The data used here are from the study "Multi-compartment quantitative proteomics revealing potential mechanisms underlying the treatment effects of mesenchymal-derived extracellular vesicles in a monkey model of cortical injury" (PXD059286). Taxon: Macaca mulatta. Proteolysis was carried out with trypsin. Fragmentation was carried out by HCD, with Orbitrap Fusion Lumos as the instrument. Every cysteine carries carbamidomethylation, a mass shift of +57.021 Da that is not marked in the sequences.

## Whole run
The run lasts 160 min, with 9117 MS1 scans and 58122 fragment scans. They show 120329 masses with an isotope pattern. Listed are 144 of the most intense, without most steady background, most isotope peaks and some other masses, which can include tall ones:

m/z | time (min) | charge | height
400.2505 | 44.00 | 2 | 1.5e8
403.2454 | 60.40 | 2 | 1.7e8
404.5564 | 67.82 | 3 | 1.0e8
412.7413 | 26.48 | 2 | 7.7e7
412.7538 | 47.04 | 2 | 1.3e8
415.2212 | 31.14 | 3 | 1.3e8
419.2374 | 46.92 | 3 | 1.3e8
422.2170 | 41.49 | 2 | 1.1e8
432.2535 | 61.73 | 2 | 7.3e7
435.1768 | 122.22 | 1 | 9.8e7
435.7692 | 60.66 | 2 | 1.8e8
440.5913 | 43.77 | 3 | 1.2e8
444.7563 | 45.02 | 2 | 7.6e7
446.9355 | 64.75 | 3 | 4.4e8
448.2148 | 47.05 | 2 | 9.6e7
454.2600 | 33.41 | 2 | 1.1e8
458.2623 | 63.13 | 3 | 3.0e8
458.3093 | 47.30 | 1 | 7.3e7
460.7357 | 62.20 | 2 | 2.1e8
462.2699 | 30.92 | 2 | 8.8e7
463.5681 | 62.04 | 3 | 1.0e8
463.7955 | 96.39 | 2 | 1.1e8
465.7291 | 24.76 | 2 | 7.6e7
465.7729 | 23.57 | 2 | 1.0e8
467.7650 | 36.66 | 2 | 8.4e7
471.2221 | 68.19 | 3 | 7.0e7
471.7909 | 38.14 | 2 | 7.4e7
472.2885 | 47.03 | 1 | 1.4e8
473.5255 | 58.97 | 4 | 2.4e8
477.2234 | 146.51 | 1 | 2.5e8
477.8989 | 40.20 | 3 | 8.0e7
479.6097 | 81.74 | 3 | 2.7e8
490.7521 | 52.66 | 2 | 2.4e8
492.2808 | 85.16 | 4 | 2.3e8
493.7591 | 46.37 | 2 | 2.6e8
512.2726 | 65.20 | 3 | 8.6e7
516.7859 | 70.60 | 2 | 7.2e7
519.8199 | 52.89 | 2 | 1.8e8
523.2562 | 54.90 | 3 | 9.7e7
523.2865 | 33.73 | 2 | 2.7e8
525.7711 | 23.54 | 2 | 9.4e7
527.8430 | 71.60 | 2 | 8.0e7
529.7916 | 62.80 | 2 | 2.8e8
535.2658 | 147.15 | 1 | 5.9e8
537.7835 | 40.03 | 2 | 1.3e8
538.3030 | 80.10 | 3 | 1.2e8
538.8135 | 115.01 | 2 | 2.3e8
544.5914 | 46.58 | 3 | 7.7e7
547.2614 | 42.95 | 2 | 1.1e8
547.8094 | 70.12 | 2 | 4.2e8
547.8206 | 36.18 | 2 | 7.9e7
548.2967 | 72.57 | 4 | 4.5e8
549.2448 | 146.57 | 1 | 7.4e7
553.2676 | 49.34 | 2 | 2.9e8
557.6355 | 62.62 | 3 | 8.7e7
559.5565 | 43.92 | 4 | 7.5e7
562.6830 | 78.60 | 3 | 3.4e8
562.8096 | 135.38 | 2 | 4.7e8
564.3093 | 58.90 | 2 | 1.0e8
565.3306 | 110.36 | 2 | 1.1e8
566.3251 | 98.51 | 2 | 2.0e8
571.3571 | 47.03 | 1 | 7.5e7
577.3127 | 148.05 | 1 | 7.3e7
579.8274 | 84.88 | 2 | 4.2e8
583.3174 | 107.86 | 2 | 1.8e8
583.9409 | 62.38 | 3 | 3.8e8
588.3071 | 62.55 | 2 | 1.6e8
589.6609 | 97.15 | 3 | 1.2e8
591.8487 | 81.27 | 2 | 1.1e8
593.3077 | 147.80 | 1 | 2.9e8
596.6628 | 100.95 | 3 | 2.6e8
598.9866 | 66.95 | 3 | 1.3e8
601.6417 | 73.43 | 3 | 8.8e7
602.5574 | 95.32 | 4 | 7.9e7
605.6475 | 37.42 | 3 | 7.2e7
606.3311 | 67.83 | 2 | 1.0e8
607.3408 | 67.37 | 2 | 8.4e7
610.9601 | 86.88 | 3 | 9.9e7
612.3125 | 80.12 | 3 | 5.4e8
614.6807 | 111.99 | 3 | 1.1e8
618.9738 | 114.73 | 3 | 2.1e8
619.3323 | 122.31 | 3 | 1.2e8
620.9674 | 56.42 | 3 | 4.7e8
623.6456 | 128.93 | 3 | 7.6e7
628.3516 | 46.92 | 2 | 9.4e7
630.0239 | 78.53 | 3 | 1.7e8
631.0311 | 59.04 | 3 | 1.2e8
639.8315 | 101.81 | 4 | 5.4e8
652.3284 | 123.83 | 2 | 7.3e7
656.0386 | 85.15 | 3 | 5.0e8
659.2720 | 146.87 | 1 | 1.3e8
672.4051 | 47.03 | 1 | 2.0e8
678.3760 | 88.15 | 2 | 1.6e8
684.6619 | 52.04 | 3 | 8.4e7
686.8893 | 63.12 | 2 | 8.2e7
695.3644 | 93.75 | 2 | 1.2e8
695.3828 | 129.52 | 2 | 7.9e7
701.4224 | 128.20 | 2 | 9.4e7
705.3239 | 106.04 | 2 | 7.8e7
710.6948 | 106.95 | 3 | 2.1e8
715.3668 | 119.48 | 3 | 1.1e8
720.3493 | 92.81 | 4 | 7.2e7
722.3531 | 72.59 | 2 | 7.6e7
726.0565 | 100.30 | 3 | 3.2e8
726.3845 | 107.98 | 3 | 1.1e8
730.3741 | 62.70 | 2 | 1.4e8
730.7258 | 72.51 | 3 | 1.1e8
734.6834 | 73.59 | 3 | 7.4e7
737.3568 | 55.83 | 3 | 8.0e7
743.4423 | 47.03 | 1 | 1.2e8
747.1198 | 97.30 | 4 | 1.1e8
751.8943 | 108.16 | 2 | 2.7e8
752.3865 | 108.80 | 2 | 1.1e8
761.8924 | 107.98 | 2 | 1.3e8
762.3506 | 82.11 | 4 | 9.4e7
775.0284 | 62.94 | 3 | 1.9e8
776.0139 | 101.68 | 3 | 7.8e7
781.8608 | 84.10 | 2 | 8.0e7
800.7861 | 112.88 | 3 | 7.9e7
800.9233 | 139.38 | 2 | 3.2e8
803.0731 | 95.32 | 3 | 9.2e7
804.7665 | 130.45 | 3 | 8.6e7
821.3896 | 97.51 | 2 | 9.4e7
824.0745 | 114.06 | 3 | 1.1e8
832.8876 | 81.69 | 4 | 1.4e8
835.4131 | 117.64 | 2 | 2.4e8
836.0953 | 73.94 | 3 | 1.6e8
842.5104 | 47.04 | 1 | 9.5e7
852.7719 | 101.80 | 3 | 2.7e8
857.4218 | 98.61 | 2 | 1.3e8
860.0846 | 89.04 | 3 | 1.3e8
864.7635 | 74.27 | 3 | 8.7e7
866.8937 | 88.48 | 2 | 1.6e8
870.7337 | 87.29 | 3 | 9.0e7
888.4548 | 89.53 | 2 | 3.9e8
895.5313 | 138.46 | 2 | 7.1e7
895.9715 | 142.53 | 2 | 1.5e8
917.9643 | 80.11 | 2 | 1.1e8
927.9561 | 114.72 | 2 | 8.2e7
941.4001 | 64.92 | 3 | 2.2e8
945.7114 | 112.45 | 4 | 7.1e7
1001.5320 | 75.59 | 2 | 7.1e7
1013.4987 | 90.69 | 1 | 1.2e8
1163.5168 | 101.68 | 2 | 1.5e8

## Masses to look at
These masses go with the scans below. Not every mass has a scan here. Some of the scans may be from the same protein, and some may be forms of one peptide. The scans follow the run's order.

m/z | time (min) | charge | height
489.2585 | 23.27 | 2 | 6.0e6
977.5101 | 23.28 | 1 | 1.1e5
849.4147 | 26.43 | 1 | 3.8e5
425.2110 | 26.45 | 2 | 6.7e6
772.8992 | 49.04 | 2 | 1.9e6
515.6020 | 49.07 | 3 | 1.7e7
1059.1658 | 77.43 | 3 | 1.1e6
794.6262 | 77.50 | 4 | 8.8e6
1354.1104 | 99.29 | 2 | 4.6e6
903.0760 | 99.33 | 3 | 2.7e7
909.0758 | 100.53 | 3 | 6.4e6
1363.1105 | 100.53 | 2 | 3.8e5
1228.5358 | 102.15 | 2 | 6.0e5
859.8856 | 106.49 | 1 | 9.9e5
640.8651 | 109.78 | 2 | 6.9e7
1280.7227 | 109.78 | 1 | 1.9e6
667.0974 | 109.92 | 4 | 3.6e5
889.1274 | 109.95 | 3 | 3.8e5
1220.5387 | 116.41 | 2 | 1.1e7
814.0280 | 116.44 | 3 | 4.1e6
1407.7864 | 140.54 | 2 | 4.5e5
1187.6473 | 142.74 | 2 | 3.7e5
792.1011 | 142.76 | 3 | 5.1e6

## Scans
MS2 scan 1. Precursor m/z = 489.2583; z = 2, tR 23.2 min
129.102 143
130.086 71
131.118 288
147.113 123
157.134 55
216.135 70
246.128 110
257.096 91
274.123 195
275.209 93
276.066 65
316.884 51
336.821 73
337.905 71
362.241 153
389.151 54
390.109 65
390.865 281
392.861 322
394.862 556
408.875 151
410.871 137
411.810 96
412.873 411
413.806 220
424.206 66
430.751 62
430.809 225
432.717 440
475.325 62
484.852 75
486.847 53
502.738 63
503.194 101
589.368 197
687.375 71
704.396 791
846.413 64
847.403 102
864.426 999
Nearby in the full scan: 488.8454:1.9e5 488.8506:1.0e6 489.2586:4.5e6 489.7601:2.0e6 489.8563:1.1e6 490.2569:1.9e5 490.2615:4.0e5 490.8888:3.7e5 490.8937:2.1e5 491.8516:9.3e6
Candidate peptides:
1. LCDNLSKK | 99%
From: Vitamin D-binding protein (GC, G7MT44)
Matched peaks: 129.102 y1-H2O, 130.086 y1-NH3, 147.113 y1, 216.135 SK internal, 246.128 a2, 274.123 b2, 275.209 y2, 276.066 CD internal, 362.241 y3, 389.151 b3, 390.109 CDN internal, 424.206 y7-NH3 2+, 432.717 y7 2+, 475.325 y4, 503.194 b4, 589.368 y5, 687.375 y6-NH3, 704.396 y6, 846.413 y7-H2O, 847.403 y7-NH3, 864.426 y7

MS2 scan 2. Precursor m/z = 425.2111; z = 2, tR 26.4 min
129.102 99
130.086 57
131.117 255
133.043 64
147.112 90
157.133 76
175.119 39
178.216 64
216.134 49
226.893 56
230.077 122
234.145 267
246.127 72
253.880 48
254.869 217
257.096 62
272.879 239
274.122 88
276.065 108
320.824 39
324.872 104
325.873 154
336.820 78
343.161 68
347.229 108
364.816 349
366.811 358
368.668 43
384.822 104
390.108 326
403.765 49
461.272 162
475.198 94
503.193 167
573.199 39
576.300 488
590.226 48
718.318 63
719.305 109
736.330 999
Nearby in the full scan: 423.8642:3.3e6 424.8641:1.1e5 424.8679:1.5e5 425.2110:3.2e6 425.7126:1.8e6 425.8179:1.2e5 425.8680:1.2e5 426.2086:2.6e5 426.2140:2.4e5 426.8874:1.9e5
Compared with scan 1, the neutral mass is about 128.09 Da lighter. The peaks in common include scan 1's b2, b4 and y1. Moved by the same mass: that scan's y3 to 234.145 (y2 here), y4 to 347.229 (y3 here), y5 to 461.272 (y4 here), y6 to 576.300 (y5 here), y7 to 736.330 (y6 here).
Candidate peptides:
1. LCDNLSK | 99%
From: Vitamin D-binding protein (GC, G7MT44)
Matched peaks: 129.102 y1-H2O, 130.086 y1-NH3, 133.043 C(cam) immonium, 147.112 y1, 216.134 y2-H2O, 230.077 DN internal, 234.145 y2, 246.127 a2, 274.122 b2, 276.065 CD internal, 343.161 DNL internal, 347.229 y3, 368.668 y6 2+, 390.108 CDN internal, 461.272 y4, 475.198 a4, 503.193 b4, 576.300 y5, 718.318 y6-H2O, 719.305 y6-NH3, 736.330 y6

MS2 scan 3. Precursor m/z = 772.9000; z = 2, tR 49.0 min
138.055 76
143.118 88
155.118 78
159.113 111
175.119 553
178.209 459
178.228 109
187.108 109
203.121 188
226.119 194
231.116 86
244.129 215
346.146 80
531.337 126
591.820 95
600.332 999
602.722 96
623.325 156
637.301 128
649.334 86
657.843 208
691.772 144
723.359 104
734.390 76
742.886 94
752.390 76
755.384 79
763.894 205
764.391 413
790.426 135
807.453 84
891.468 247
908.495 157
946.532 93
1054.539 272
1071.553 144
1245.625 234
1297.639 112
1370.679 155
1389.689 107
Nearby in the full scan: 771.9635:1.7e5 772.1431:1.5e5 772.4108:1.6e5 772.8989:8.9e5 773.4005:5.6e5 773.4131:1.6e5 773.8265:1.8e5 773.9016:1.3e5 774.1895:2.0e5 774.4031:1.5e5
Candidate peptides:
1. VMDKYTFELSRR | 99%
From: Vitamin D-binding protein (GC, G7MT44)
Matched peaks: 175.119 y1, 203.121 a2, 231.116 b2, 244.129 DK internal, 346.146 b3, 531.337 y4, 591.820 y9-NH3 2+, 600.332 y9 2+, 637.301 b5, 649.334 y10-NH3 2+, 657.843 y10 2+, 723.359 y11 2+, 763.894 precursor-H2O 2+, 764.391 precursor-NH3 2+, 790.426 y6-NH3, 807.453 y6, 891.468 y7-NH3, 908.495 y7, 1054.539 y8-NH3, 1071.553 y8, 1297.639 y10-NH3, 1370.679 b11

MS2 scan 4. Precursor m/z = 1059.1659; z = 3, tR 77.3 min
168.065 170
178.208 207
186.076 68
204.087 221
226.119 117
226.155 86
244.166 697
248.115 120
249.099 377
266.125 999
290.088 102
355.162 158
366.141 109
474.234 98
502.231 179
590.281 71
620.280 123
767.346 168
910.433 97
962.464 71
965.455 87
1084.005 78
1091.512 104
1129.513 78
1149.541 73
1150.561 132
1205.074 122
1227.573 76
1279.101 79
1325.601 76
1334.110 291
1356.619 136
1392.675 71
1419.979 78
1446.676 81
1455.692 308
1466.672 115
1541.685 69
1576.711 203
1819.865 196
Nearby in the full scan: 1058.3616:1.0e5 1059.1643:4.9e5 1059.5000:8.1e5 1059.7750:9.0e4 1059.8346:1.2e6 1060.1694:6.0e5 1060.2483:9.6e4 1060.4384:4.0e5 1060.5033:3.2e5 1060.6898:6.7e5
Candidate peptides:
1. HQPQEFPTYVEPTNDEICEAFRKDPK | 90%
From: Vitamin D-binding protein (GC, G7MT44)
Matched peaks: 226.119 QP internal, 226.155 y2-H2O, 244.166 y2, 248.115 b2-H2O, 249.099 b2-NH3, 266.125 b2, 355.162 PQE internal, 502.231 PQEF internal, 590.281 PTYVE internal, 620.280 b5, 767.346 b6, 910.433 y15 2+, 965.455 b8, 1150.561 y9, 1205.074 y20 2+, 1227.573 b10, 1334.110 y22-H2O 2+, 1356.619 b11, 1392.675 y11, 1446.676 y24-H2O 2+, 1455.692 y24 2+, 1466.672 b24 2+, 1819.865 y15

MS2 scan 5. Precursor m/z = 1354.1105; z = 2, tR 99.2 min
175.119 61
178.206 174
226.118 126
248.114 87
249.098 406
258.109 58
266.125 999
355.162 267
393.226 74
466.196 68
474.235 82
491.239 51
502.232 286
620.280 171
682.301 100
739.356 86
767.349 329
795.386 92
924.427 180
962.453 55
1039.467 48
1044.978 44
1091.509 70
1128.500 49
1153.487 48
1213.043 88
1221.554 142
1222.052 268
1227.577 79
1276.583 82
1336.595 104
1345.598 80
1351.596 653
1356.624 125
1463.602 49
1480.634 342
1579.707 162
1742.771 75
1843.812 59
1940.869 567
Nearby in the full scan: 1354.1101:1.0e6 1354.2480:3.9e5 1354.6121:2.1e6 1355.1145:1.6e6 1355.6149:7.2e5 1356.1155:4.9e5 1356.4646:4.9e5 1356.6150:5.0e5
Compared with scan 4, the neutral mass is about 468.27 Da lighter. Shared peaks include that scan's b2, b5, b6, b10 and b11. Shifted by that mass, divided by the ion's charge: that scan's y9 to 682.301 (y5 here), y11 to 924.427 (y7 here), y15 to 1351.596 (y11 here), y24 2+ to 1221.554 (y20 2+ here).
Candidate peptides:
1. HQPQEFPTYVEPTNDEICEAFR | 99%
From: Vitamin D-binding protein (GC, G7MT44)
Matched peaks: 175.119 y1, 226.118 QP internal, 248.114 b2-H2O, 249.098 b2-NH3, 258.109 QE internal, 266.125 b2, 355.162 PQE internal, 393.226 y3, 491.239 b4, 502.232 PQEF internal, 620.280 b5, 682.301 y5, 739.356 a6, 767.349 b6, 795.386 y6, 924.427 y7, 1039.467 y8, 1128.500 b9, 1153.487 y9, 1213.043 y20-NH3 2+, 1221.554 y20 2+, 1222.052 y20 2+ iso1, 1227.577 b10, 1276.583 y21-H2O 2+, 1345.598 precursor-NH3 2+, 1351.596 y11, 1356.624 b11, 1463.602 y12-NH3, 1480.634 y12, 1579.707 y13, 1742.771 y14, 1843.812 y15, 1940.869 y16

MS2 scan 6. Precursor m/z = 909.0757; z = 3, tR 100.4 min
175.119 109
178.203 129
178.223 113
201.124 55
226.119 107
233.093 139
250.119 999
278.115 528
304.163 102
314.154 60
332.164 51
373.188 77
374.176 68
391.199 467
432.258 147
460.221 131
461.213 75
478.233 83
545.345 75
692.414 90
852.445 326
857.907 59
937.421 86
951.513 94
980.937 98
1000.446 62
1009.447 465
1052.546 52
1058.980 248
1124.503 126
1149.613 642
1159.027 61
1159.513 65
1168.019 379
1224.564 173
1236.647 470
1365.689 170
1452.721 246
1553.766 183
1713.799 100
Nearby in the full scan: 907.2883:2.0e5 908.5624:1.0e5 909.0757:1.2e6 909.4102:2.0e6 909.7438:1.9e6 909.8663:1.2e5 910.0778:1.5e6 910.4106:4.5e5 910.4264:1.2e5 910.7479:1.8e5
Candidate peptides:
1. NYLSMVGSCCTSESPTVCFLKER | 99%
From: Vitamin D-binding protein (GC, G7MT44)
Matched peaks: 175.119 y1, 201.124 LS internal, 250.119 a2, 278.115 b2, 304.163 y2, 314.154 LSM-H2O internal, 332.164 LSM internal, 373.188 b3-H2O, 374.176 b3-NH3, 391.199 b3, 432.258 y3, 460.221 b4-H2O, 478.233 b4, 545.345 y4, 692.414 y5, 852.445 y6, 937.421 y15 2+, 951.513 y7, 980.937 y16 2+, 1000.446 y17-H2O 2+, 1009.447 y17 2+, 1058.980 y18 2+, 1124.503 y19 2+, 1149.613 y9, 1159.513 y20-NH3 2+, 1168.019 y20 2+, 1224.564 y21 2+, 1236.647 y10, 1365.689 y11, 1452.721 y12, 1553.766 y13, 1713.799 y14

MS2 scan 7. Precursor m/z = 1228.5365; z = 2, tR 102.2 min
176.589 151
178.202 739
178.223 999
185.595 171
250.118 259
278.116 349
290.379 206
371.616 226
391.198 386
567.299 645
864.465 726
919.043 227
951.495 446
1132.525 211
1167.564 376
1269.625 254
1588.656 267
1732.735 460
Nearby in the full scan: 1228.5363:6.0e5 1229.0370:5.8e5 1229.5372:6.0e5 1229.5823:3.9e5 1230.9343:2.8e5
Candidate peptides:
1. NYLSM(ox)VGSCCTSESPTVCFLK | 90%
From: Vitamin D-binding protein (GC, G7MT44)
Matched peaks: 250.118 a2, 278.116 b2, 391.198 b3, 567.299 y4, 864.465 y7, 951.495 y8, 1167.564 y10, 1588.656 y13, 1732.735 y15

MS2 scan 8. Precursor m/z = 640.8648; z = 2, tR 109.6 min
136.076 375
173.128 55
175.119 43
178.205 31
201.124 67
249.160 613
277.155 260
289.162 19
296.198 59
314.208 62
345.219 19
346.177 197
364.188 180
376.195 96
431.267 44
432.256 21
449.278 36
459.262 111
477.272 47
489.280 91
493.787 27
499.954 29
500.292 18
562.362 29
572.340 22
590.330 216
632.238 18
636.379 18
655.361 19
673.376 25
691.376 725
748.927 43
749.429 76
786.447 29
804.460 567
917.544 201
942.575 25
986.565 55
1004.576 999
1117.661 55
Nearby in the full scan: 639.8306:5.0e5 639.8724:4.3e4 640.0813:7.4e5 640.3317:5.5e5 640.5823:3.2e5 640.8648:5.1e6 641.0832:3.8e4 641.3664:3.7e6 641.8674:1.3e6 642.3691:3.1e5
Candidate peptides:
1. YLSLLTTLSNR | 99%
From: Vitamin D-binding protein (GC, G7MT44)
Matched peaks: 136.076 Y immonium, 173.128 LS-CO internal, 175.119 y1, 201.124 LS internal, 249.160 a2, 277.155 b2, 289.162 y2, 296.198 LSL-H2O internal, 314.208 LSL internal, 346.177 b3-H2O, 364.188 b3, 376.195 y3, 449.278 a4, 459.262 b4-H2O, 477.272 b4, 489.280 y4, 493.787 y9-H2O 2+, 590.330 y5, 691.376 y6, 786.447 y7-H2O, 804.460 y7, 917.544 y8, 986.565 y9-H2O, 1004.576 y9, 1117.661 y10

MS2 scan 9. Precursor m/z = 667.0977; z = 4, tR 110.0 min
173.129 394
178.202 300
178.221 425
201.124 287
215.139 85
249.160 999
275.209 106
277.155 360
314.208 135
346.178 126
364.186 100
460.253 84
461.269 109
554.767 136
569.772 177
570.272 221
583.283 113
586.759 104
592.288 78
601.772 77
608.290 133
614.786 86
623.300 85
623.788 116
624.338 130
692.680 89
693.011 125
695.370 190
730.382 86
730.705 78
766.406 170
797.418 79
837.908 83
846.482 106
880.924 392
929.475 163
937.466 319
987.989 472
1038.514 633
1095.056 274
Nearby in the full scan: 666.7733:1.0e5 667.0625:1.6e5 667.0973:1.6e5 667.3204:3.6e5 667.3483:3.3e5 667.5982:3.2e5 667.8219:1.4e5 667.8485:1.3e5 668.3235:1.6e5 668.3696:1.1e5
Candidate peptides:
1. YLSLLTTLSNRVCSQYAAYGEKK | 99%
From: Vitamin D-binding protein (GC, G7MT44)
Matched peaks: 173.129 LS-CO internal, 201.124 LS internal, 215.139 LT internal, 249.160 a2, 275.209 y2, 277.155 b2, 314.208 LSL internal, 346.178 b3-H2O, 364.186 b3, 461.269 y4, 624.338 y5, 692.680 y18 3+, 693.011 y18 3+ iso1, 695.370 y6, 730.382 y19 3+, 766.406 y7, 880.924 y15 2+, 929.475 y8, 937.466 y16 2+, 987.989 y17 2+, 1038.514 y18 2+, 1095.056 y19 2+

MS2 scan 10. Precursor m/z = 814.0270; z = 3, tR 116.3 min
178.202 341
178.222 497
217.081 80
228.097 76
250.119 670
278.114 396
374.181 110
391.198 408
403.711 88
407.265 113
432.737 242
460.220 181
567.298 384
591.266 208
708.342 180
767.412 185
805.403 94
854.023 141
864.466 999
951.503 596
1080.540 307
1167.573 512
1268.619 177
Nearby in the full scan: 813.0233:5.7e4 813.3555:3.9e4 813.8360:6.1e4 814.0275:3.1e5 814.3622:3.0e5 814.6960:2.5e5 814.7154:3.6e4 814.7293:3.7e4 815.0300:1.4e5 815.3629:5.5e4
Against scan 7, this peptide measures about 16.00 Da lighter. Shared peaks include scan 7's b2, b3, y4, y7, y8 and y10.
Candidate peptides:
1. NYLSMVGSCCTSESPTVCFLK | 99%
From: Vitamin D-binding protein (GC, G7MT44)
Matched peaks: 217.081 SE internal, 250.119 a2, 278.114 b2, 391.198 b3, 407.265 y3, 432.737 y7 2+, 460.220 b4-H2O, 567.298 y4, 591.266 b5-H2O, 708.342 b6, 767.412 y6, 864.466 y7, 951.503 y8, 1080.540 y9, 1167.573 y10, 1268.619 y11

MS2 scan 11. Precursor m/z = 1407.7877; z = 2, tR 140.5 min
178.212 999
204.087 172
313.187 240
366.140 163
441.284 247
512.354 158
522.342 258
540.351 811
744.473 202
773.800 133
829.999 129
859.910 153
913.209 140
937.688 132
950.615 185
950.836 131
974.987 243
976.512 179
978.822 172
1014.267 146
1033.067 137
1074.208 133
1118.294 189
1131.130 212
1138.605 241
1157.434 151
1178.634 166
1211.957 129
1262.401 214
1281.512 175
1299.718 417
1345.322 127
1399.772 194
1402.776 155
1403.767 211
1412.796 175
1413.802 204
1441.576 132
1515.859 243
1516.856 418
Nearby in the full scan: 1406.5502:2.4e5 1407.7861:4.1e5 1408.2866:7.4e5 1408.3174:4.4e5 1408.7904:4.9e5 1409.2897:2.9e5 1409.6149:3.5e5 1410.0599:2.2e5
Candidate peptides:
1. LAQKVPTADLEHVLPLAEDVTNILSK | 60%
2. anything else | 40%
From: Vitamin D-binding protein (GC, G7MT44), if the peptide is right
Matched peaks: 313.187 b3, 441.284 b4, 512.354 a5, 522.342 b5-H2O, 540.351 b5, 1178.634 y22-H2O 2+, 1299.718 y12, 1402.776 b13, 1412.796 y13, 1413.802 y13 iso1, 1515.859 b14, 1516.856 b14 iso1

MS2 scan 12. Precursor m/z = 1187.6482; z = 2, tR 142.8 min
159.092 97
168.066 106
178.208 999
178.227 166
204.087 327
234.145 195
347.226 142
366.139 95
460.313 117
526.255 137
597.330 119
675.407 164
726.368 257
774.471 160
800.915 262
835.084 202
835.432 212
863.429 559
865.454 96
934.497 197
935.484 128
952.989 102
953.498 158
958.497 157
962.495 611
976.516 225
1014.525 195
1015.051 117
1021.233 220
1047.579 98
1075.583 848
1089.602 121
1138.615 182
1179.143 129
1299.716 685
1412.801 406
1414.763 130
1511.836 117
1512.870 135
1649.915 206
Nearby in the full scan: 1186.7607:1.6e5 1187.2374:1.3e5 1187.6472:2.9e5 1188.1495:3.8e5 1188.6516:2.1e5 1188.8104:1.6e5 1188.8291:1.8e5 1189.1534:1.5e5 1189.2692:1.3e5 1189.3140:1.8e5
Candidate peptides:
1. VPTADLEHVLPLAEDVTNILSK | 99%
From: Vitamin D-binding protein (GC, G7MT44)
Matched peaks: 234.145 y2, 347.226 y3, 460.313 y4, 526.255 PLAED internal, 597.330 b6, 675.407 y6, 726.368 b7, 774.471 y7, 800.915 b15 2+, 835.432 a8, 863.429 b8, 934.497 a9, 962.495 b9, 1014.525 b19 2+, 1047.579 a10, 1075.583 b10, 1089.602 y20 2+, 1179.143 precursor-NH3 2+, 1299.716 y12, 1412.801 y13

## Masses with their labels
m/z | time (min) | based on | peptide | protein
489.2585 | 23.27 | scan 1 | LCDNLSKK | Vitamin D-binding protein (G7MT44)
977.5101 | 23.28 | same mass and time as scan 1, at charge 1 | LCDNLSKK | Vitamin D-binding protein (G7MT44)
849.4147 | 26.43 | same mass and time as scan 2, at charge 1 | LCDNLSK | Vitamin D-binding protein (G7MT44)
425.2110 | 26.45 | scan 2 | LCDNLSK | Vitamin D-binding protein (G7MT44)
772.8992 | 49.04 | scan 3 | VMDKYTFELSRR | Vitamin D-binding protein (G7MT44)
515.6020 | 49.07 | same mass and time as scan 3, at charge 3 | VMDKYTFELSRR | Vitamin D-binding protein (G7MT44)
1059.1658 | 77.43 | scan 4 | HQPQEFPTYVEPTNDEICEAFRKDPK | Vitamin D-binding protein (G7MT44)
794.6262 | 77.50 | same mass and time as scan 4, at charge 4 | HQPQEFPTYVEPTNDEICEAFRKDPK | Vitamin D-binding protein (G7MT44)
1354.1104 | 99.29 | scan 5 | HQPQEFPTYVEPTNDEICEAFR | Vitamin D-binding protein (G7MT44)
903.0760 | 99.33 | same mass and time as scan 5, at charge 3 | HQPQEFPTYVEPTNDEICEAFR | Vitamin D-binding protein (G7MT44)
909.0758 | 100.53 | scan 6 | NYLSMVGSCCTSESPTVCFLKER | Vitamin D-binding protein (G7MT44)
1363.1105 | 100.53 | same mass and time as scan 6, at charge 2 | NYLSMVGSCCTSESPTVCFLKER | Vitamin D-binding protein (G7MT44)
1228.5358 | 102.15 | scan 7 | NYLSM(ox)VGSCCTSESPTVCFLK | Vitamin D-binding protein (G7MT44)
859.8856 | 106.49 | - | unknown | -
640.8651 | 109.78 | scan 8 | YLSLLTTLSNR | Vitamin D-binding protein (G7MT44)
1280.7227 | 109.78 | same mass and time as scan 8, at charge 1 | YLSLLTTLSNR | Vitamin D-binding protein (G7MT44)
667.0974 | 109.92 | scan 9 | YLSLLTTLSNRVCSQYAAYGEKK | Vitamin D-binding protein (G7MT44)
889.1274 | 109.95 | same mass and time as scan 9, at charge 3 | YLSLLTTLSNRVCSQYAAYGEKK | Vitamin D-binding protein (G7MT44)
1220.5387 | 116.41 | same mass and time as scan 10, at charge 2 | NYLSMVGSCCTSESPTVCFLK | Vitamin D-binding protein (G7MT44)
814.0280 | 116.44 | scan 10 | NYLSMVGSCCTSESPTVCFLK | Vitamin D-binding protein (G7MT44)
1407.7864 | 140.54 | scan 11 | LAQKVPTADLEHVLPLAEDVTNILSK (uncertain) | Vitamin D-binding protein (G7MT44), if the peptide is right
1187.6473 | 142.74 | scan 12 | VPTADLEHVLPLAEDVTNILSK | Vitamin D-binding protein (G7MT44)
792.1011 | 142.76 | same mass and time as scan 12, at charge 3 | VPTADLEHVLPLAEDVTNILSK | Vitamin D-binding protein (G7MT44)

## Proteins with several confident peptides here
- Scans 1, 2, 3, 4, 5, 6, 7, 8, 9, 10 and 12: 10 peptides of Vitamin D-binding protein (GC, G7MT44). These scans cover residues 144-169, 197-219, 224-246, 259-280, 301-308 and 358-369 of its 490 residues. Scan 11 may belong here too.